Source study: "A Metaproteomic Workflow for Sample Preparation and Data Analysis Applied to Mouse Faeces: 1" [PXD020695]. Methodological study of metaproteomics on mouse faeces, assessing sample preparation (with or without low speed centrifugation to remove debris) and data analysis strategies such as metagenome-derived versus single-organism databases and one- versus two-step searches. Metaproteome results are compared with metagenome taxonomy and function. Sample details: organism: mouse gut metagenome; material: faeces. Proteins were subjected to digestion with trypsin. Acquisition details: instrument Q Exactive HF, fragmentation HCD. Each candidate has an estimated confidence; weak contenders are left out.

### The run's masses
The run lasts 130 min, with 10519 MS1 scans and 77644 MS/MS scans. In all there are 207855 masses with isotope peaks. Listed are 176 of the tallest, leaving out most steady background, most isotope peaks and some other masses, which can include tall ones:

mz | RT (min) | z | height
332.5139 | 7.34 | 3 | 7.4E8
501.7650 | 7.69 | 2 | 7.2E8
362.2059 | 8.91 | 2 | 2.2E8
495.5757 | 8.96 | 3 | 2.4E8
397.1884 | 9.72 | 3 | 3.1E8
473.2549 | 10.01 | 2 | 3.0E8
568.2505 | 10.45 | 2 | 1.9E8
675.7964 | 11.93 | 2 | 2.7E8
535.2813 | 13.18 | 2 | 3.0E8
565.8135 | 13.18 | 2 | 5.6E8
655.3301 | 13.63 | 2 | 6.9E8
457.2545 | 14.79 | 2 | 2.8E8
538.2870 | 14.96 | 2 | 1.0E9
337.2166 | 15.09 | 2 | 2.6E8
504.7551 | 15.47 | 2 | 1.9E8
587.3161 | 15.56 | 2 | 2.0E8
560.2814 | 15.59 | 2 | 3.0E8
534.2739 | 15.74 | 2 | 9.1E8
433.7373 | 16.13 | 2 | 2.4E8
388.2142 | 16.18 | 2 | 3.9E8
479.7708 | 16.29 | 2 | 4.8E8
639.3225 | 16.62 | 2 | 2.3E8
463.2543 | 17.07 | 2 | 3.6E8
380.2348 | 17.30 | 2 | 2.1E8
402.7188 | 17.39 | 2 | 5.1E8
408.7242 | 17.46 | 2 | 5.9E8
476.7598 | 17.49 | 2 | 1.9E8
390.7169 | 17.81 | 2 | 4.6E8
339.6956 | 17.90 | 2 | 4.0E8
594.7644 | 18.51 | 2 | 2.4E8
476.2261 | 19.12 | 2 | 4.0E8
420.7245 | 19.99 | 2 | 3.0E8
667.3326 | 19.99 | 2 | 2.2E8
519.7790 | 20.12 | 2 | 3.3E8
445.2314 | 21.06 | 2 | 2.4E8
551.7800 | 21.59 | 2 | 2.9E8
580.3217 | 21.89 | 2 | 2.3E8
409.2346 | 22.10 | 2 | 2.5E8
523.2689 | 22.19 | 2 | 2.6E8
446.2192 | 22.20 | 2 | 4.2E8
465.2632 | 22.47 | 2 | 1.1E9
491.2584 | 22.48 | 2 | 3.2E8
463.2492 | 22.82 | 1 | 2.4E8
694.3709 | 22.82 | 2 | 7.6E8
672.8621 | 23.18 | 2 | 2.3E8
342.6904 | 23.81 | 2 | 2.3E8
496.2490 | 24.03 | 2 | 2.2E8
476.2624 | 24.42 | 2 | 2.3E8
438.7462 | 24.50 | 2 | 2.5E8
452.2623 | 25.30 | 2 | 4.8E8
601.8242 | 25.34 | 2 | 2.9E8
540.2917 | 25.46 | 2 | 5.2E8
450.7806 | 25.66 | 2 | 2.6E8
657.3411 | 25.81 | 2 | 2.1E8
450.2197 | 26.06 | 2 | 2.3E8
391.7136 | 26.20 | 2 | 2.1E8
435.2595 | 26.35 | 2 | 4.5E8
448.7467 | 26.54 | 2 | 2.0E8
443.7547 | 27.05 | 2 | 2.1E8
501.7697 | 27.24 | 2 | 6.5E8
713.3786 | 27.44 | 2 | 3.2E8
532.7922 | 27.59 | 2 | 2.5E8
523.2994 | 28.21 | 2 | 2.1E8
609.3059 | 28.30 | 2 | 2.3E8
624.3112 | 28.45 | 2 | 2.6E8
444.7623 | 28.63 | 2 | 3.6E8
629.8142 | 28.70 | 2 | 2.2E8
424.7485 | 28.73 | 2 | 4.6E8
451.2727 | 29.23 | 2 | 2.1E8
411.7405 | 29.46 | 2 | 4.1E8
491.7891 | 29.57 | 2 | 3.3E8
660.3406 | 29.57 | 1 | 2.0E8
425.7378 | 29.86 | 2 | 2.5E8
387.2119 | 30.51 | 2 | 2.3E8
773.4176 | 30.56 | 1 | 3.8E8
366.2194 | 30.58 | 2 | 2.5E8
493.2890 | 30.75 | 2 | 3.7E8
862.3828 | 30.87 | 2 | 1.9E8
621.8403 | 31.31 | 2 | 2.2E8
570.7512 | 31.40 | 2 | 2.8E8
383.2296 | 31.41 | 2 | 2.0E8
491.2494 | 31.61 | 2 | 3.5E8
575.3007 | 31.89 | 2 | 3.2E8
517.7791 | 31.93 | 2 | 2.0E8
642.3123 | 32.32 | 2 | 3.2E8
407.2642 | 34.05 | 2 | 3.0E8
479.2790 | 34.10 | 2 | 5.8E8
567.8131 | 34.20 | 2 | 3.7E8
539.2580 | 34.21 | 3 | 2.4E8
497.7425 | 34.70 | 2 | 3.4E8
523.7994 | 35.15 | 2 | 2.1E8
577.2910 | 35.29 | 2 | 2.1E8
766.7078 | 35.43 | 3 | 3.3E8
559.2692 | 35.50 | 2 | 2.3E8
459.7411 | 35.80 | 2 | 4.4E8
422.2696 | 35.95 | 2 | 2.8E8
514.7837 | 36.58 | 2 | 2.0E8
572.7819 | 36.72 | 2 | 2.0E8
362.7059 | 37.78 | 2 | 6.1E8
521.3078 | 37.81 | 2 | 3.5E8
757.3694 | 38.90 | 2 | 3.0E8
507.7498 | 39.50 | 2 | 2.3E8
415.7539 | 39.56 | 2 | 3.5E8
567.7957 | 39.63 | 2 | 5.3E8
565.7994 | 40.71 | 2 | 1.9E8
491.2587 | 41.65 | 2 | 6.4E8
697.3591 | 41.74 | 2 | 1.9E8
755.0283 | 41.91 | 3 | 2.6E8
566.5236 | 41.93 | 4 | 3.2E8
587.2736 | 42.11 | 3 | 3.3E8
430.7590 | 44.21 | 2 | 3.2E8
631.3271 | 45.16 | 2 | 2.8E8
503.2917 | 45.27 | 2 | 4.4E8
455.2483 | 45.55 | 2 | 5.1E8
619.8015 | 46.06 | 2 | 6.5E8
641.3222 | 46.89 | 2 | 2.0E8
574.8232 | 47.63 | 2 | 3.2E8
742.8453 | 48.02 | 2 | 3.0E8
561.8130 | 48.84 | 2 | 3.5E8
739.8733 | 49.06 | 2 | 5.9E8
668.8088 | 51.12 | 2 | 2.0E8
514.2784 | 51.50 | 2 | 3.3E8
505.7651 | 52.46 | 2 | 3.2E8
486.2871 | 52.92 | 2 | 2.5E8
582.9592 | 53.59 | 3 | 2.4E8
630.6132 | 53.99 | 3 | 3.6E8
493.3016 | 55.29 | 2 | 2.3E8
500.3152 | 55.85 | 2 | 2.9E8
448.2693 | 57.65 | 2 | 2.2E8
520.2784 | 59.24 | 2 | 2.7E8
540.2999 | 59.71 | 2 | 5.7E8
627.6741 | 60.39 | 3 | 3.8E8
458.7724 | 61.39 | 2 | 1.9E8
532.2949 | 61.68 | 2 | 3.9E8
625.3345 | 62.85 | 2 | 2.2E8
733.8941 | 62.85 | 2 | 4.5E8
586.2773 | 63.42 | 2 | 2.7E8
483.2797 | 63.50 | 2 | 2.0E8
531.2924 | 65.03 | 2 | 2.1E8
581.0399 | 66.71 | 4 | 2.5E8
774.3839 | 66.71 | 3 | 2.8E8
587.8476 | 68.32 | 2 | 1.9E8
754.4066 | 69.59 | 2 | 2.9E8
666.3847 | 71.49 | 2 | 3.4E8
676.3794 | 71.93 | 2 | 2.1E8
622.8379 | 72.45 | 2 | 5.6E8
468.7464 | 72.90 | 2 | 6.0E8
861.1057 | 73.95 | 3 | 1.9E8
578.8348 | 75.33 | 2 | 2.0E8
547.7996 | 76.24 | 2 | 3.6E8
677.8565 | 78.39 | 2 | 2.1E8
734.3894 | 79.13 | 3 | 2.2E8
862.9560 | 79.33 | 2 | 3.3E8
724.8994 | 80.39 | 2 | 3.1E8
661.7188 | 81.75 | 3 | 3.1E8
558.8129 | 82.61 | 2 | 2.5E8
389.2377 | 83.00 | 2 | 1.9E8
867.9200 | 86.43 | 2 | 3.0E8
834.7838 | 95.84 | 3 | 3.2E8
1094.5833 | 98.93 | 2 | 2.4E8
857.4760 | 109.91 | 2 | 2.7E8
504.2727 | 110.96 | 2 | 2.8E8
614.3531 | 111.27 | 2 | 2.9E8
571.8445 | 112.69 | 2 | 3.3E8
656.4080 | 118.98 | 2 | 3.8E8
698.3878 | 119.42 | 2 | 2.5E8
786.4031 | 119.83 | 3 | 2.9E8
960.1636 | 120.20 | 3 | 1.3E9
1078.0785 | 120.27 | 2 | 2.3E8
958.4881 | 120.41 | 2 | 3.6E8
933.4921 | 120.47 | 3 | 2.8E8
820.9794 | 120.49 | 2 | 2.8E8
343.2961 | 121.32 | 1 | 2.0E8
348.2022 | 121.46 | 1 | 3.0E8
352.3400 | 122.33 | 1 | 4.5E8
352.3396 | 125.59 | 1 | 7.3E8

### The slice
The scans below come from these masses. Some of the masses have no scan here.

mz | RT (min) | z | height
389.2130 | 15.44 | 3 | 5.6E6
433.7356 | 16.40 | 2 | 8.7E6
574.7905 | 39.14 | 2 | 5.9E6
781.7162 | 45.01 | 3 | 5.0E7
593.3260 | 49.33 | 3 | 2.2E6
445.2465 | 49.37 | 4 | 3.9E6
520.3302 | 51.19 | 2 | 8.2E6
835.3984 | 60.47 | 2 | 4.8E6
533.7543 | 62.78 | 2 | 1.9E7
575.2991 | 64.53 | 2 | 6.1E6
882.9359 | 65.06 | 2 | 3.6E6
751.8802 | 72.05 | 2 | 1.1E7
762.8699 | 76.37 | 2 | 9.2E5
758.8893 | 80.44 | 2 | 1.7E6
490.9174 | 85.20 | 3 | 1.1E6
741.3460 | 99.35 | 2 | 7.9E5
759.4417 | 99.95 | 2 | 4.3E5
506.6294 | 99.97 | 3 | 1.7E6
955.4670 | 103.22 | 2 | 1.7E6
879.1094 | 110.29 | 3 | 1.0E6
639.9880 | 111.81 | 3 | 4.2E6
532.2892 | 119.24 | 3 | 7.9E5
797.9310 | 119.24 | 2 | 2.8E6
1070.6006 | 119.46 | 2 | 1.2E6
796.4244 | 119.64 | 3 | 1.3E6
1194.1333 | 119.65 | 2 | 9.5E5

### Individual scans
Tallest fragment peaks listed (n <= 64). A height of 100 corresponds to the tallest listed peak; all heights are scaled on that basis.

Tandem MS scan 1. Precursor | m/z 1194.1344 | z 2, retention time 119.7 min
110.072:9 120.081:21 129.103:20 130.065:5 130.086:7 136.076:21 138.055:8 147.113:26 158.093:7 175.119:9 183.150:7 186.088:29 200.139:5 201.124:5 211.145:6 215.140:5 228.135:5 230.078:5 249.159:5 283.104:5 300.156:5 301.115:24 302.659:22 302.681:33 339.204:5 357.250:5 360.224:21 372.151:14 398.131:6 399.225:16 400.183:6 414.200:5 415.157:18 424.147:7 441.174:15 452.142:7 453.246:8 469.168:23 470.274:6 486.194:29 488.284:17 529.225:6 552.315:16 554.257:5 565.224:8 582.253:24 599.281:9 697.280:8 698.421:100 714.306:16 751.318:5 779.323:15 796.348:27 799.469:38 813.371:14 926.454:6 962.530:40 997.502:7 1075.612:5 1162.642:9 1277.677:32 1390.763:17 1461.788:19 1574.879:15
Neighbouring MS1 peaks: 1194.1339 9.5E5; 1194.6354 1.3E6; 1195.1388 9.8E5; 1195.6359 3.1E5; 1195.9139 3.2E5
Proposed peptide: NANDAIDVLAIDSIYTPIQNVK
Confidence: very high
Close rivals: none close
Assigned peaks:
y1 147.113
y3 360.224
y4 488.284
y6 698.421
y7 799.469
y8 962.530
y9 1075.612
y10 1162.642
y11 1277.677
y12 1390.763
y13 1461.788
y14 1574.879
b2 186.088
b4 415.157
b5 486.194
b6 599.281
b7 714.306
b8 813.371
b9 926.454
b10 997.502
y1-H2O 129.103
y1-NH3 130.086
y4-H2O 470.274
b3-NH3 283.104
b4-NH3 398.131
b5-NH3 469.168
b6-NH3 582.253
b7-NH3 697.280
b8-NH3 796.348
a2 158.093
PI-CO internal 183.150
SI internal 201.124
PI internal 211.145
ND internal 230.078
DAI internal 300.156
AND internal 301.115
PIQ internal 339.204
ANDA internal 372.151
AIDV internal 399.225
NDAI internal 414.200
PIQN internal 453.246
PIQNV internal 552.315
immonium Y 136.076

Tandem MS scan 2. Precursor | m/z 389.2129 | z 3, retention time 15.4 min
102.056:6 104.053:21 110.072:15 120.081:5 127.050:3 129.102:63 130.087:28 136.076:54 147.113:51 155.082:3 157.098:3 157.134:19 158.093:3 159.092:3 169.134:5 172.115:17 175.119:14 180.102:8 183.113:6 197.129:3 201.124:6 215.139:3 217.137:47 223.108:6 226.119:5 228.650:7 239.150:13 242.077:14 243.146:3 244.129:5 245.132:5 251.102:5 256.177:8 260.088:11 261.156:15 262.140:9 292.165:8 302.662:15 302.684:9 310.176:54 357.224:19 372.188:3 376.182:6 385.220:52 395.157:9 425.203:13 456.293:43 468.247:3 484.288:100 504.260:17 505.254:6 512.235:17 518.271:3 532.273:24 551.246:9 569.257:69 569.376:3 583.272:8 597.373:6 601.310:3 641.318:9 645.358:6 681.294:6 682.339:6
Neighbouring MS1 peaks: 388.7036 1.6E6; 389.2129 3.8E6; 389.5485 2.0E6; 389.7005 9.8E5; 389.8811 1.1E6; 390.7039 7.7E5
Proposed peptide: VREVIGSDYK
Confidence: very high
Close rivals: none close
Assigned peaks:
y1 147.113
y2 310.176
y3 425.203
y4 512.235
y5 569.257
y6 682.339
b2 256.177
b3 385.220
b4 484.288
b5 597.373
y1-H2O 129.102
y1-NH3 130.087
y2-H2O 292.165
y5-H2O 551.246
b2-NH3 239.150
b2-NH3++ 120.081
a3 357.224
a4 456.293
a5 569.376
GSD-H2O internal 242.077
GSD internal 260.088
immonium E 102.056
immonium Y 136.076

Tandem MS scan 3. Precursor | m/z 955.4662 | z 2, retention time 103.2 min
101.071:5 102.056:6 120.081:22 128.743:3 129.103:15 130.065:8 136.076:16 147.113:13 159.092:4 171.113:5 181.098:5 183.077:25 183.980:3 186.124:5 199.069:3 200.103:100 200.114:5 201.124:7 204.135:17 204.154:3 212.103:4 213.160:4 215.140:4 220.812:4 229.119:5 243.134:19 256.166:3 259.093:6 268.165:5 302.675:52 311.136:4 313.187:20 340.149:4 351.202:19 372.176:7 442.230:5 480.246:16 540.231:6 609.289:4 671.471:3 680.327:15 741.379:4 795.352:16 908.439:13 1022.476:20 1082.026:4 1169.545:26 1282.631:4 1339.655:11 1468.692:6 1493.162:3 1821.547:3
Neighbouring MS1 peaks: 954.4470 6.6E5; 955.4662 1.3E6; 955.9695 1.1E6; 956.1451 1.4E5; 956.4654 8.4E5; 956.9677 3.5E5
Proposed peptide: AQLEEGLFNLDAEEFGK
Confidence: very high
Close rivals: none close
Assigned peaks:
y1 147.113
y2 204.135
y3 351.202
y4 480.246
y5 609.289
y6 680.327
y7 795.352
y8 908.439
y9 1022.476
y10 1169.545
y11 1282.631
y12 1339.655
y13 1468.692
b2 200.103
b3 313.187
b4 442.230
b7 741.379
y1-H2O 129.103
y2-H2O 186.124
b2-NH3 183.077
GL internal 171.113
LD-CO internal 201.124
LE-CO internal 215.140
LD internal 229.119
LE internal 243.134
EE internal 259.093
LEE internal 372.176
immonium Q 101.071
immonium E 102.056
immonium F 120.081

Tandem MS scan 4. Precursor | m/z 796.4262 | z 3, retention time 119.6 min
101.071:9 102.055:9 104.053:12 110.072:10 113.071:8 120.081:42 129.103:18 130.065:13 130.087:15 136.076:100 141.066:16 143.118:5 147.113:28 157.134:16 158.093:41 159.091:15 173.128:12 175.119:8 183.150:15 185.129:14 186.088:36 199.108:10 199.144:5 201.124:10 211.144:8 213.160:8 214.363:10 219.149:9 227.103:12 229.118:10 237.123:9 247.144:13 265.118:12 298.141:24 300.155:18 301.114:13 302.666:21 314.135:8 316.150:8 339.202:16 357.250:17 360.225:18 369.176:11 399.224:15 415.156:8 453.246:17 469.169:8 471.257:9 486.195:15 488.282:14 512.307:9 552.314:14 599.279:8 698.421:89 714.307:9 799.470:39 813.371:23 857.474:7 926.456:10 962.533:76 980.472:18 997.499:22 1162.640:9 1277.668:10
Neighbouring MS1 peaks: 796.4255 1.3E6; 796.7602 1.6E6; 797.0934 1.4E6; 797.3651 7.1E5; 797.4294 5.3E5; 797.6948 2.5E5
The same neutral mass as scan 1, in a different charge state and at about the same time. The peaks in common include that scan's y1, y3, y4, y6, y7, y8, y10 and y11.
Proposed peptide: NANDAIDVLAIDSIYTPIQNVK
Confidence: very high
Close rivals: none close
Assigned peaks:
y1 147.113
y3 360.225
y4 488.282
y6 698.421
y7 799.470
y8 962.533
y10 1162.640
y11 1277.668
b2 186.088
b4 415.156
b5 486.195
b6 599.279
b7 714.307
b8 813.371
b9 926.456
b10 997.499
y1-H2O 129.103
y1-NH3 130.087
y4-NH3 471.257
b5-NH3 469.169
b10-NH3 980.472
a2 158.093
AI-CO internal 157.134
SI-CO internal 173.128
PI-CO internal 183.150
AI internal 185.129
TP internal 199.108
SI internal 201.124
PI internal 211.144
VL internal 213.160
ID internal 229.118
YT-CO internal 237.123
YT internal 265.118
IDS-H2O internal 298.141
DAI internal 300.155
AND internal 301.114
IDS internal 316.150
PIQ internal 339.202
AIDV internal 399.224
PIQN internal 453.246
PIQNV internal 552.314
immonium Q 101.071
immonium Y 136.076

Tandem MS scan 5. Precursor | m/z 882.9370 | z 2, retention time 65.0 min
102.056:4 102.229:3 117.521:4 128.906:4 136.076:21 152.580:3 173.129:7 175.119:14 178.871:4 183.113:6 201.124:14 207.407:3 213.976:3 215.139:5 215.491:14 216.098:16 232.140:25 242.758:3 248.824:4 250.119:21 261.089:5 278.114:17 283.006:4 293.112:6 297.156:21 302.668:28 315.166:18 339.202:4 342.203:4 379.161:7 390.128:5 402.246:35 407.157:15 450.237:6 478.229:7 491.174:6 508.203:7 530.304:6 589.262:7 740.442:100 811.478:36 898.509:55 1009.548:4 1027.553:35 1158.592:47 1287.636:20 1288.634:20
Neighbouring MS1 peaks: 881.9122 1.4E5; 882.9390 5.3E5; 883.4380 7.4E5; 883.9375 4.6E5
Proposed peptide: VTNYEMESAPLQGLGR
Confidence: very high
Close rivals: none close
Assigned peaks:
y1 175.119
y2 232.140
y4 402.246
y5 530.304
y7 740.442
y8 811.478
y9 898.509
y10 1027.553
y11 1158.592
y12 1287.636
b2 201.124
b3 315.166
b4 478.229
y10-H2O 1009.548
b2-H2O 183.113
b3-H2O 297.156
b5-H2O 589.262
a2 173.129
a4 450.237
TN internal 216.098
NY-CO internal 250.119
EM internal 261.089
NY internal 278.114
YE internal 293.112
PLQ internal 339.202
TNY internal 379.161
NYE internal 407.157
TNYE internal 508.203
immonium E 102.056
immonium Y 136.076
y12 iso1 1288.634

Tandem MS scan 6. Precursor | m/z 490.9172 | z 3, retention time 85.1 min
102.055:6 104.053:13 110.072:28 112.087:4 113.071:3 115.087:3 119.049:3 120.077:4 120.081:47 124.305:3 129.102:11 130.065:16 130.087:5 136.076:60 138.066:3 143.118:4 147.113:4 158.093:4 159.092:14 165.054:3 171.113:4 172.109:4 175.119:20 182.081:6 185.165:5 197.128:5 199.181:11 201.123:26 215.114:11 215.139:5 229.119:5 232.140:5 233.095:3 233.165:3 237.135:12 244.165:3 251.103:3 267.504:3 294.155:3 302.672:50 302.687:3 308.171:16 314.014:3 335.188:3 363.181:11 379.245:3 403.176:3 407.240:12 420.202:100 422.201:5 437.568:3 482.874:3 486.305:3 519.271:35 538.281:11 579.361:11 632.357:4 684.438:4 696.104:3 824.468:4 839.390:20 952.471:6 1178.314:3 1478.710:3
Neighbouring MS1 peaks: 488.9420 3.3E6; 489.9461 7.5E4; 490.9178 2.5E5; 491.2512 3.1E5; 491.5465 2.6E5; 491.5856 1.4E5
Proposed peptide: LGHVMWDLVGMGR
Confidence: very high
Close rivals: none close
Assigned peaks:
y1 175.119
y2 232.140
y3 363.181
y4 420.202
y5 519.271
y6 632.357
b2 171.113
b3 308.171
b4 407.240
b5 538.281
b7 839.390
b8 952.471
y1-NH3 158.093
y2-NH3 215.114
y4-NH3 403.176
a2 143.118
a4 379.245
DL-CO internal 201.123
DL internal 229.119
HV internal 237.135
GHV internal 294.155
immonium M 104.053
immonium H 110.072
immonium R-NH3 112.087
immonium W 159.092

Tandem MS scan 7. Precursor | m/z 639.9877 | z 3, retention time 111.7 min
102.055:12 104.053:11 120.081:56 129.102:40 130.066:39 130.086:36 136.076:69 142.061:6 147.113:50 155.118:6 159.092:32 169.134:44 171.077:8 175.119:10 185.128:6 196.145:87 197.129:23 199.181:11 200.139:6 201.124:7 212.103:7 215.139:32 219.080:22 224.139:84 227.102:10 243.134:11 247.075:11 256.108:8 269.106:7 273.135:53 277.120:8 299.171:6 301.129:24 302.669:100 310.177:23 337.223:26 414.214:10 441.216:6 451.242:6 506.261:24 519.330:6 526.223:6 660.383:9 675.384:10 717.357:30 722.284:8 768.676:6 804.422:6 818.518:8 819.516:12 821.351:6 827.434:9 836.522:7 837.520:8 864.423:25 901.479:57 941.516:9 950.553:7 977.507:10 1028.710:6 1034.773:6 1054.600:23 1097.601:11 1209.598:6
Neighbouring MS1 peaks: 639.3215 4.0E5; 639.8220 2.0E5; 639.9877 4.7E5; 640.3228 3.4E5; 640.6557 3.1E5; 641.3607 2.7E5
Proposed peptide: none found

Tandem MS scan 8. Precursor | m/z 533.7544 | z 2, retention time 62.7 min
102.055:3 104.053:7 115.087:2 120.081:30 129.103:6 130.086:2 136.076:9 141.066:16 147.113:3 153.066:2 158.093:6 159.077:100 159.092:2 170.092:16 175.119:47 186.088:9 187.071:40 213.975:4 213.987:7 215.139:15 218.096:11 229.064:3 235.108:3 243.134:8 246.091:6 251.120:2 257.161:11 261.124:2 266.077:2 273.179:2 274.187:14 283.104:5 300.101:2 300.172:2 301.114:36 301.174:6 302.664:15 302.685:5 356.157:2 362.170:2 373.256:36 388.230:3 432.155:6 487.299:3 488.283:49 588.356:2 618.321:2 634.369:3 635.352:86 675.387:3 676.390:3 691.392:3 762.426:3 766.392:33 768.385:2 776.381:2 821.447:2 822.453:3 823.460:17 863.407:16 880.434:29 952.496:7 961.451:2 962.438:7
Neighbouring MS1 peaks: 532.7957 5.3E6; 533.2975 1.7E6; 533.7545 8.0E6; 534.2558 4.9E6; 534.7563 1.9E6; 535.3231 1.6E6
Proposed peptide: N(deam)ANMFDVVR
Confidence: very high
Close rivals: none close
Assigned peaks:
y1 175.119
y2 274.187
y3 373.256
y4 488.283
y5 635.352
y6 766.392
y7 880.434
b2 187.071
b3 301.114
b4 432.155
y1-NH3 158.093
y2-NH3 257.161
y5-NH3 618.321
y7-NH3 863.407
b3-H2O 283.104
a2 159.077
AN internal 186.088
NM-CO internal 218.096
NM internal 246.091
FDV internal 362.170
immonium M 104.053
immonium F 120.081

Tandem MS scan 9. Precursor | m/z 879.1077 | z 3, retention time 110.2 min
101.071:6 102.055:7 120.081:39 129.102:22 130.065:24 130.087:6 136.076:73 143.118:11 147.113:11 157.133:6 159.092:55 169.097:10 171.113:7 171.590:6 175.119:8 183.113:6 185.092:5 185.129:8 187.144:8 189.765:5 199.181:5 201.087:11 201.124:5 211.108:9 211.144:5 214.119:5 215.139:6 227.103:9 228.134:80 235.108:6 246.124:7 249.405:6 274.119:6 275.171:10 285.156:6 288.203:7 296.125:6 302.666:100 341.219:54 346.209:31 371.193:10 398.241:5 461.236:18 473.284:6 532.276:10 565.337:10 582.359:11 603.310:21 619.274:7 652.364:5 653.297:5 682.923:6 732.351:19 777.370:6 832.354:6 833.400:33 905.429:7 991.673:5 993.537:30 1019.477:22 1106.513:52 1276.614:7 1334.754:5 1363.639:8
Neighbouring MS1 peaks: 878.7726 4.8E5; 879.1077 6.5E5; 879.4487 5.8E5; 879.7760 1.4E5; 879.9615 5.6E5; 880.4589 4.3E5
Proposed peptide: LNLLGASPAYAEASGISWTEAADAGAK at M+1
Confidence: very high
Close rivals: none close
Assigned peaks:
y1 147.113
y3 275.171
y4 346.209
y5 461.236
y6 532.276
y7 603.310
y8 732.351
y9 833.400
y10 1019.477
y11 1106.513
y13 1276.614
y14 1363.639
b2 228.134
b3 341.219
b6 582.359
y1-H2O 129.102
y1-NH3 130.087
y2-NH3 201.124
b2-NH3 211.108
b6-NH3 565.337
b7-NH3 652.364
LG-CO internal 143.118
PA internal 169.097
LG internal 171.113
SP internal 185.092
AE internal 201.087
AY internal 235.108
SW-CO internal 246.124
SW internal 274.119
NLLG internal 398.241
immonium E 102.055
immonium Y 136.076
immonium W 159.092

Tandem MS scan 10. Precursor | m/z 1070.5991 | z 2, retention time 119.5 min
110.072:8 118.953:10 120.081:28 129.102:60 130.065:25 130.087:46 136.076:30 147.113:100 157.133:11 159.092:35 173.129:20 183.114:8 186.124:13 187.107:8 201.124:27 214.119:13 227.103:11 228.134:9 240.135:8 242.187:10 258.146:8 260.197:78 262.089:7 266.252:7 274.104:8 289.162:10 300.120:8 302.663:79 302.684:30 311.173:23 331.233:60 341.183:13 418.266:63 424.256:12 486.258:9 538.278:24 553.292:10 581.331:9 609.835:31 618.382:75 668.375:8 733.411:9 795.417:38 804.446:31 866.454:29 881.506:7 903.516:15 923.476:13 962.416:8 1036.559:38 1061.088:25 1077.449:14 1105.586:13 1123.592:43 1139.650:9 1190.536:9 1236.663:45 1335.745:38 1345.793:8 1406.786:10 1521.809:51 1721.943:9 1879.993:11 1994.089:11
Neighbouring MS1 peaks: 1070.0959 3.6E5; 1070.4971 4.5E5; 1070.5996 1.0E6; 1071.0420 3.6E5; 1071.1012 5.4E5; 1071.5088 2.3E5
Proposed peptide: RYFATGIAGLSVVADSLSAIK at M+1
Confidence: high
Close rivals: none close
Assigned peaks:
y1 147.113
y2 260.197
y3 331.233
y4 418.266
y6 618.382
y7 733.411
y8 804.446
y9 903.516
b4 538.278
b13 1335.745
b13++ 668.375
b14 1406.786
b15 1521.809
b19 1879.993
y1-H2O 129.102
y1-NH3 130.087
y2-H2O 242.187
b12-H2O++ 609.835
prec-H2O++ 1061.088
LS-CO internal 173.129
LS-H2O internal 183.114
SV internal 187.107
LS internal 201.124
GLS-H2O internal 240.135
GLS internal 258.146
ADS internal 274.104
immonium F 120.081
immonium Y 136.076

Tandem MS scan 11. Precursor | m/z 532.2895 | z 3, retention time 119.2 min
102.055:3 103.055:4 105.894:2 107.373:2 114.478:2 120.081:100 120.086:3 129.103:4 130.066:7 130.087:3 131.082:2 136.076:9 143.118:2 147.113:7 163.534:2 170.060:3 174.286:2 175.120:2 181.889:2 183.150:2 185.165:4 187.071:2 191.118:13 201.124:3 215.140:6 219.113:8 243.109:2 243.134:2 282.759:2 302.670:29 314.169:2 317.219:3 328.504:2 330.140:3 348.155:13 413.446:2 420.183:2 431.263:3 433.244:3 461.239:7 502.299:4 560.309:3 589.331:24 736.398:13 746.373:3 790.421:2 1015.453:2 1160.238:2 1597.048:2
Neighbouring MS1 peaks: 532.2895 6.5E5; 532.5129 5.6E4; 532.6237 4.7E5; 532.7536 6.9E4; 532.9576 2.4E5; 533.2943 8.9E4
Proposed peptide: FAEIVADIFSANGIK
Confidence: very high
Close rivals: none close
Assigned peaks:
y1 147.113
y3 317.219
y4 431.263
y5 502.299
y6 589.331
y7 736.398
b2 219.113
b3 348.155
b4 461.239
b5 560.309
b7 746.373
y1-H2O 129.103
y1-NH3 130.087
a2 191.118
a4 433.244
AD internal 187.071
EI-CO internal 215.140
ANG internal 243.109
EI internal 243.134
AEI internal 314.169
SANG internal 330.140
immonium E 102.055
immonium F 120.081

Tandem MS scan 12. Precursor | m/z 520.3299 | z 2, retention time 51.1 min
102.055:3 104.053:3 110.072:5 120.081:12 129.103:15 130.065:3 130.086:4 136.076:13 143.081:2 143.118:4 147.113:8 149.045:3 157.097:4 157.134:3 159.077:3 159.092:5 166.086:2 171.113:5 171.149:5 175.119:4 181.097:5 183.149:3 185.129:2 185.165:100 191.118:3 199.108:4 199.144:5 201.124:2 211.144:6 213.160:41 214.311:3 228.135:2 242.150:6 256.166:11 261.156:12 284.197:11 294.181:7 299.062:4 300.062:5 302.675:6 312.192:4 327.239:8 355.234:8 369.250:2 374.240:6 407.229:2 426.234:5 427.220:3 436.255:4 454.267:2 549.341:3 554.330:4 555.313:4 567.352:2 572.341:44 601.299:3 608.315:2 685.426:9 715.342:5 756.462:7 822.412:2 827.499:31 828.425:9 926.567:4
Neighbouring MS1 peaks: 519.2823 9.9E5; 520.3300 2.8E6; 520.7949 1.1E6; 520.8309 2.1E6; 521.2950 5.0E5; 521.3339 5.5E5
Proposed peptide: LVAALQAALGL
Confidence: moderate
Close rivals: none close
Assigned peaks:
y6 572.341
y7 685.426
y8 756.462
y9 827.499
y10 926.567
b2 213.160
b3 284.197
b4 355.234
y2-H2O 171.113
y6-NH3 555.313
a2 185.165
a4 327.239
AA internal 143.081
AL-CO internal 157.134
AL internal 185.129
LQ internal 242.150
AAL internal 256.166

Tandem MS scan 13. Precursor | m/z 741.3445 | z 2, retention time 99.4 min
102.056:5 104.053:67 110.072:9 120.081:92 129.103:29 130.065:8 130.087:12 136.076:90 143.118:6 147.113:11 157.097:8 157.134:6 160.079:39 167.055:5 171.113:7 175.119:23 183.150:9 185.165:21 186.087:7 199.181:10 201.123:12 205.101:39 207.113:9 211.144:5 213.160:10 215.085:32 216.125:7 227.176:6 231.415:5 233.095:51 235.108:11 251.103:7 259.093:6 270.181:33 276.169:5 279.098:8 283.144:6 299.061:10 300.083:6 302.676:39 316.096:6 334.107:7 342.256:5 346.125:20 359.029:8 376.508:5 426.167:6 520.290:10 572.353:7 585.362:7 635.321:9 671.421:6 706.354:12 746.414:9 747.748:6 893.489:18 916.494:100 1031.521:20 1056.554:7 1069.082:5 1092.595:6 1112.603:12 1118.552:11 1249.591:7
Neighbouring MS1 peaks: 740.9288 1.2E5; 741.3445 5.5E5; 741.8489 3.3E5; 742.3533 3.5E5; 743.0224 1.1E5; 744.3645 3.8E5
Proposed peptide: MTMSDPIADMLTR
Confidence: very high
Close rivals: none close
Assigned peaks:
y1 175.119
y2 276.169
y4 520.290
y5 635.321
y6 706.354
y8 916.494
y9 1031.521
y10 1118.552
y11 1249.591
b2 233.095
b2-H2O 215.085
b3-H2O 346.125
a2 205.101
MSD-H2O internal 316.096
MSD internal 334.107
immonium M 104.053

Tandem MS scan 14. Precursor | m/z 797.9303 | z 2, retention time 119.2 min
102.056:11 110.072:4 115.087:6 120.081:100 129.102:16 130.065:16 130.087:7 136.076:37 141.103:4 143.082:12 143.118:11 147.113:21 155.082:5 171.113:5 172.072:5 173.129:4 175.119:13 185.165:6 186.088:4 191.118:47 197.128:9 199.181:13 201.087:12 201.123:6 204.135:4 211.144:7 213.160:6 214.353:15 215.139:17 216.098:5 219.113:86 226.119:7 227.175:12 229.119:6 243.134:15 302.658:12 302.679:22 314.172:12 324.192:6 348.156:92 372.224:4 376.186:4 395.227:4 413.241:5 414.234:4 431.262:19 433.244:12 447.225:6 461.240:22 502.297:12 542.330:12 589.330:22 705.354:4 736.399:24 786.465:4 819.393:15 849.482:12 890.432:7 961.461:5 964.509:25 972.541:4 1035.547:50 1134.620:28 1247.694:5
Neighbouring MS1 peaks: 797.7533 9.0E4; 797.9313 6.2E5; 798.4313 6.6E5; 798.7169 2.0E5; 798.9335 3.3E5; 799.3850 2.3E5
Same neutral mass as scan 11, in a different charge state and at about the same time. The peaks in common include scan 11's b2, b3, b4, y1, y4, y5, y6 and y7.
Proposed peptide: FAEIVADIFSANGIK
Confidence: very high
Close rivals: none close
Assigned peaks:
y1 147.113
y4 431.262
y5 502.297
y6 589.330
y7 736.399
y8 849.482
y9 964.509
y10 1035.547
y11 1134.620
y12 1247.694
b2 219.113
b3 348.156
b4 461.240
y1-H2O 129.102
y1-NH3 130.087
y4-NH3 414.234
a2 191.118
a4 433.244
VA-CO internal 143.118
VA internal 171.113
NG internal 172.072
IV-CO internal 185.165
AN internal 186.088
AE internal 201.087
DI-CO internal 201.123
IV internal 213.160
EI-CO internal 215.139
DI internal 229.119
EI internal 243.134
AEI internal 314.172
DIF internal 376.186
AEIV internal 413.241
ADIF internal 447.225
immonium E 102.056
immonium F 120.081

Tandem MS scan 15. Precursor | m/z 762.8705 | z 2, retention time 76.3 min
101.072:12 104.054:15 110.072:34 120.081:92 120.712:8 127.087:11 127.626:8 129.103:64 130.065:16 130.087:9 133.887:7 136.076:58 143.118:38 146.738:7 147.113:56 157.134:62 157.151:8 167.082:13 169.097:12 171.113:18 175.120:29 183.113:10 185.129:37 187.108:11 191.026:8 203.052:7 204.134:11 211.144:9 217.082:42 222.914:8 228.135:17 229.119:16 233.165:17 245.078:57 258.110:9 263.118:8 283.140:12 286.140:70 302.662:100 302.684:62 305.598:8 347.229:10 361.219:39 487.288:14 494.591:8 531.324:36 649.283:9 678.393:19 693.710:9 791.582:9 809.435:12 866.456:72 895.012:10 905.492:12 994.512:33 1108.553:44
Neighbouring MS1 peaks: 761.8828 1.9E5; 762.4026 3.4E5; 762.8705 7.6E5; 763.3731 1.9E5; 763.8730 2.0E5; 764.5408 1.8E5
Proposed peptide: VADMNQGMFGISVR
Confidence: very high
Close rivals: none close
Assigned peaks:
y1 175.120
y3 361.219
y5 531.324
y6 678.393
y7 809.435
y8 866.456
y9 994.512
y10 1108.553
b2 171.113
b3 286.140
a2 143.118
immonium Q 101.072
immonium M 104.054
immonium F 120.081

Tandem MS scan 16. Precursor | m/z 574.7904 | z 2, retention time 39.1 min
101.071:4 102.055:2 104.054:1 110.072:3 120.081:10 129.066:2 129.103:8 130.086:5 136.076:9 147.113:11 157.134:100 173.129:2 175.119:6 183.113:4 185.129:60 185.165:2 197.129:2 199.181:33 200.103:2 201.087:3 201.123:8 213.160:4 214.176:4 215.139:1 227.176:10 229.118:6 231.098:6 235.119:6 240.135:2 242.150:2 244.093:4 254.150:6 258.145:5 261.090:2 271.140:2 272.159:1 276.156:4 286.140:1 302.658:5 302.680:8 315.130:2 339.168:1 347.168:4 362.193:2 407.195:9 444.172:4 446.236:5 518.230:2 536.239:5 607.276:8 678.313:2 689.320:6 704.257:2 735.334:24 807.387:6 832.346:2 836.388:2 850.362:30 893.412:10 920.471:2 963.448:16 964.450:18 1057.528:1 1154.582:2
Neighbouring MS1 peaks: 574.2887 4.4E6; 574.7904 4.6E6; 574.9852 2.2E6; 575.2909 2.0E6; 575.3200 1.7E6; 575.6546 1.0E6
Proposed peptide: ALIDGAAEMEK at M+1
Confidence: very high
Close rivals: none close
Assigned peaks:
y1 147.113
y2 276.156
y3 407.195
y4 536.239
y5 607.276
y6 678.313
y7 735.334
y8 850.362
y9 963.448
b2 185.129
y1-H2O 129.103
y1-NH3 130.086
y2-H2O 258.145
y4-H2O 518.230
y8-H2O 832.346
a2 157.134
GA-CO internal 101.071
GA internal 129.066
LI-CO internal 199.181
GAA internal 200.103
AE internal 201.087
ID-CO internal 201.123
LI internal 227.176
ID internal 229.118
DGA internal 244.093
EM internal 261.090
IDG internal 286.140
DGAA internal 315.130
immonium E 102.055
immonium M 104.054
y9 iso1 964.450

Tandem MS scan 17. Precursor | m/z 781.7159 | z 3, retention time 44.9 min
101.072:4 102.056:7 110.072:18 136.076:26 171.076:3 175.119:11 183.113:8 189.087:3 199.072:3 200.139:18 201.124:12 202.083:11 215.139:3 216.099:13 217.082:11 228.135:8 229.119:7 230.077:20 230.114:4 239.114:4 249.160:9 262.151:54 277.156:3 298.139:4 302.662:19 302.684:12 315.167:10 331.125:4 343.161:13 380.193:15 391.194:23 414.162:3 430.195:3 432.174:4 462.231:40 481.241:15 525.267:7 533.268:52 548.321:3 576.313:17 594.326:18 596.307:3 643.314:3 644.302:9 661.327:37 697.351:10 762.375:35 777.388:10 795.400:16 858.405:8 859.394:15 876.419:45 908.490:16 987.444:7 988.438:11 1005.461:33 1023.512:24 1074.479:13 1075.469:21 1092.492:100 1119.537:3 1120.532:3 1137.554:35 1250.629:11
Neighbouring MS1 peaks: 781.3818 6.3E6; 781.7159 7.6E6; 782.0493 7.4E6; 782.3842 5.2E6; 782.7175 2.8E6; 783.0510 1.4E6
Proposed peptide: LEHTISNLDNVVENTTTAESR
Confidence: high
Close rivals: none close
Assigned peaks:
y1 175.119
y2 262.151
y3 391.194
y4 462.231
b3 380.193
b4 481.241
b5 594.326
b7 795.400
b8 908.490
b9 1023.512
b10 1137.554
b5-H2O 576.313
b7-H2O 777.388
b10-H2O 1119.537
b10-NH3 1120.532
a2 215.139
ISN internal 315.167
NLD internal 343.161
SNLD internal 430.195
immonium E 102.056
immonium H 110.072

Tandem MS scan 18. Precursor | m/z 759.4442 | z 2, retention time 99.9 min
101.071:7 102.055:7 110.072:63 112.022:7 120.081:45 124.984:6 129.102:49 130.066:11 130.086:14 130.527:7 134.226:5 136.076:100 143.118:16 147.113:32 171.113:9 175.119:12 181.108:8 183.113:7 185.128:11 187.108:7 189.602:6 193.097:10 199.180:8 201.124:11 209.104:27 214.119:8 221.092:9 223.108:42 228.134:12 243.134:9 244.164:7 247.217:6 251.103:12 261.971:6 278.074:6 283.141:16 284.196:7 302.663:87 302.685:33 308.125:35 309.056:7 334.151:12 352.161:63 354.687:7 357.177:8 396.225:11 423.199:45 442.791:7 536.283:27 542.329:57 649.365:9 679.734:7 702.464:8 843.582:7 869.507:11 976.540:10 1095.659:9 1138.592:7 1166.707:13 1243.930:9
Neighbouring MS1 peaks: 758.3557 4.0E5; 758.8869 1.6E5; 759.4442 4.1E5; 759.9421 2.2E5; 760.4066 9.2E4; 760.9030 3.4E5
Proposed peptide: DVHALLDVLPANIK
Confidence: high
Close rivals: none close
Assigned peaks:
y1 147.113
y5 542.329
y8 869.507
y11 1166.707
b3 352.161
b4 423.199
b5 536.283
b6 649.365
b9 976.540
y1-H2O 129.102
y1-NH3 130.086
b3-H2O 334.151
a2 187.108
PAN internal 283.141
LPAN internal 396.225
immonium H 110.072

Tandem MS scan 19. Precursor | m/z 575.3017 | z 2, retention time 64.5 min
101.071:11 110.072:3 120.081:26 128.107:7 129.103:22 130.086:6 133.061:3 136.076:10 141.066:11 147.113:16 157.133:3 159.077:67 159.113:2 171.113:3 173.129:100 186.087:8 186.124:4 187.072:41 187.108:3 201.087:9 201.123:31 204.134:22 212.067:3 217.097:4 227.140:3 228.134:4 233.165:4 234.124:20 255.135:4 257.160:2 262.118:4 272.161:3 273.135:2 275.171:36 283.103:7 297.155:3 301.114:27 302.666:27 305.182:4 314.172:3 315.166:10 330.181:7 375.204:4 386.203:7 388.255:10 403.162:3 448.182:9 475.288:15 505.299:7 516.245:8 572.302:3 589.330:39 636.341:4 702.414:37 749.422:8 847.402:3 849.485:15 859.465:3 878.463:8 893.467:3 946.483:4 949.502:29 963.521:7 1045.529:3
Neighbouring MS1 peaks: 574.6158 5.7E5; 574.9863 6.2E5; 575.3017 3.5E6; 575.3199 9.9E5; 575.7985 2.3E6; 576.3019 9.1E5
Proposed peptide: DANFINSLAGK
Confidence: very high
Close rivals: none close
Assigned peaks:
y1 147.113
y2 204.134
y3 275.171
y4 388.255
y5 475.288
y6 589.330
y7 702.414
y8 849.485
y9 963.521
b2 187.072
b3 301.114
b4 448.182
y1-H2O 129.103
y1-NH3 130.086
y2-H2O 186.124
y2-NH3 187.108
y3-H2O 257.160
y6-NH3 572.302
b3-H2O 283.103
a2 159.077
SL-CO internal 173.129
AN internal 186.087
SL internal 201.123
IN internal 228.134
NF-CO internal 234.124
NF internal 262.118
SLA internal 272.161
INS-H2O internal 297.155
INS internal 315.166
NFI internal 375.204
NSLA internal 386.203
immonium F 120.081

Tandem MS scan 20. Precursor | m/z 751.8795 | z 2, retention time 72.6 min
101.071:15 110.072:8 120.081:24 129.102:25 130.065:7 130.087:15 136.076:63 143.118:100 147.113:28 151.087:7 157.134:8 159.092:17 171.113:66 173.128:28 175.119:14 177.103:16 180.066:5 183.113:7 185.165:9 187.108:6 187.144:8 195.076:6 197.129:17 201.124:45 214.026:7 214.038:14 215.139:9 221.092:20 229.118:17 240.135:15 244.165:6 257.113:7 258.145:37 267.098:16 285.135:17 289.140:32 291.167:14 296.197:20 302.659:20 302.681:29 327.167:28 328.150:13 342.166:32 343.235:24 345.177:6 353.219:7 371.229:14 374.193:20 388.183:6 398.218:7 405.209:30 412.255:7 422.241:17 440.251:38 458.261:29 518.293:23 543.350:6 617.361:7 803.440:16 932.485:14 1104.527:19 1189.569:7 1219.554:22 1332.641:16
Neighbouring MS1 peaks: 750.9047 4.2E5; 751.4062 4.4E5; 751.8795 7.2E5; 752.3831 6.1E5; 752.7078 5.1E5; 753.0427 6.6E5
Proposed peptide: AVLDGDEWVLNGSK
Confidence: very high
Close rivals: none close
Assigned peaks:
y1 147.113
y3 291.167
y4 405.209
y5 518.293
y6 617.361
y7 803.440
y8 932.485
y10 1104.527
y11 1219.554
y12 1332.641
b2 171.113
y1-H2O 129.102
y1-NH3 130.087
y4-NH3 388.183
a2 143.118
immonium W 159.092

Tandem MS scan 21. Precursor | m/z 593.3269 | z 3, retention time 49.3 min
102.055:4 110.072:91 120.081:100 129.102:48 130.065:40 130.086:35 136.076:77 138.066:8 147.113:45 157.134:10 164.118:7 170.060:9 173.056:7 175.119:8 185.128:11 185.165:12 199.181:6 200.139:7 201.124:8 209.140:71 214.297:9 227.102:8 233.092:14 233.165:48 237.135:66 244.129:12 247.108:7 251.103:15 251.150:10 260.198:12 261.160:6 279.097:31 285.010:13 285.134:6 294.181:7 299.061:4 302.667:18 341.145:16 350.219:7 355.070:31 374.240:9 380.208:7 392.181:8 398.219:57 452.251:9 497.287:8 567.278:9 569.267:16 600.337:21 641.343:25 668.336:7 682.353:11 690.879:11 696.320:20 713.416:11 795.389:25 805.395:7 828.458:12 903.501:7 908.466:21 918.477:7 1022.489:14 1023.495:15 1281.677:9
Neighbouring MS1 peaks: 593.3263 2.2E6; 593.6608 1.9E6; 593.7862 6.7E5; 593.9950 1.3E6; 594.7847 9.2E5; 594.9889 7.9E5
Proposed peptide: FLHVPAREDIPENIK
Confidence: very high
Close rivals: none close
Assigned peaks:
y1 147.113
y2 260.198
y3 374.240
y5 600.337
y6 713.416
y11 1281.677
y11++ 641.343
y12++ 690.879
b2 261.160
b3 398.219
b4 497.287
y1-H2O 129.102
y1-NH3 130.086
b3-H2O 380.208
a2 233.165
HV-CO internal 209.140
PE internal 227.102
HV internal 237.135
LH internal 251.150
PEN internal 341.145
LHV internal 350.219
PARED internal 569.267
PAREDI internal 682.353
immonium E 102.055
immonium H 110.072
immonium F 120.081

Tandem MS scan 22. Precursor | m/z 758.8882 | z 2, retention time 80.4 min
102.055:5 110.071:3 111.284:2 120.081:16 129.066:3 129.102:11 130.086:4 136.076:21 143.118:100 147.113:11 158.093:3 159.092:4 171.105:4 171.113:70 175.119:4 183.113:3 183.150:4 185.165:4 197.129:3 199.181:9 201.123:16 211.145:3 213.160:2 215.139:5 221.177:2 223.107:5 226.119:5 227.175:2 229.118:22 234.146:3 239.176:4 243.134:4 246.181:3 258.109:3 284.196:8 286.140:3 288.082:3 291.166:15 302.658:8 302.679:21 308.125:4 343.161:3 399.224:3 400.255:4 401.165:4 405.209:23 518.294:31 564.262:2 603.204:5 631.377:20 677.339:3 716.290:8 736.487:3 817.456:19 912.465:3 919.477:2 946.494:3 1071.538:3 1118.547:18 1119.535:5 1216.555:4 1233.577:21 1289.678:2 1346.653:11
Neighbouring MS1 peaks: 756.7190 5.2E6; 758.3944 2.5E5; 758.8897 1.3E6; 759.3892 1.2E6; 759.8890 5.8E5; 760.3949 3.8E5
Proposed peptide: no reliable match

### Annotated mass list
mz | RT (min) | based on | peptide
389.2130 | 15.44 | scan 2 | VREVIGSDYK
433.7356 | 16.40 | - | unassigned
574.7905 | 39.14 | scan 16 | ALIDGAAEMEK at M+1
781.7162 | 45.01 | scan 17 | LEHTISNLDNVVENTTTAESR
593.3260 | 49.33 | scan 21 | FLHVPAREDIPENIK
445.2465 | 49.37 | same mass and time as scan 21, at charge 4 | FLHVPAREDIPENIK
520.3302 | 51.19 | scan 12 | LVAALQAALGL (uncertain)
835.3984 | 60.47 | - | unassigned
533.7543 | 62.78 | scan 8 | N(deam)ANMFDVVR
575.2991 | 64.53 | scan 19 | DANFINSLAGK
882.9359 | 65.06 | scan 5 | VTNYEMESAPLQGLGR
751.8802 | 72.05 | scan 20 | AVLDGDEWVLNGSK
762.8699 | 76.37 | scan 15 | VADMNQGMFGISVR
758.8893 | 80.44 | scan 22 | unassigned
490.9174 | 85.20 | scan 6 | LGHVMWDLVGMGR
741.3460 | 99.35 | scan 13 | MTMSDPIADMLTR
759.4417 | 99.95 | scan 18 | DVHALLDVLPANIK
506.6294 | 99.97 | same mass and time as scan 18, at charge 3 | DVHALLDVLPANIK
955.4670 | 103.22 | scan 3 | AQLEEGLFNLDAEEFGK
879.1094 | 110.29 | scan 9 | LNLLGASPAYAEASGISWTEAADAGAK at M+1
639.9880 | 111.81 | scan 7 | unassigned
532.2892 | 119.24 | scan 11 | FAEIVADIFSANGIK
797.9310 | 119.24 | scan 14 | FAEIVADIFSANGIK
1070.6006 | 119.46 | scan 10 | RYFATGIAGLSVVADSLSAIK at M+1
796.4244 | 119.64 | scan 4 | NANDAIDVLAIDSIYTPIQNVK
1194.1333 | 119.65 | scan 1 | NANDAIDVLAIDSIYTPIQNVK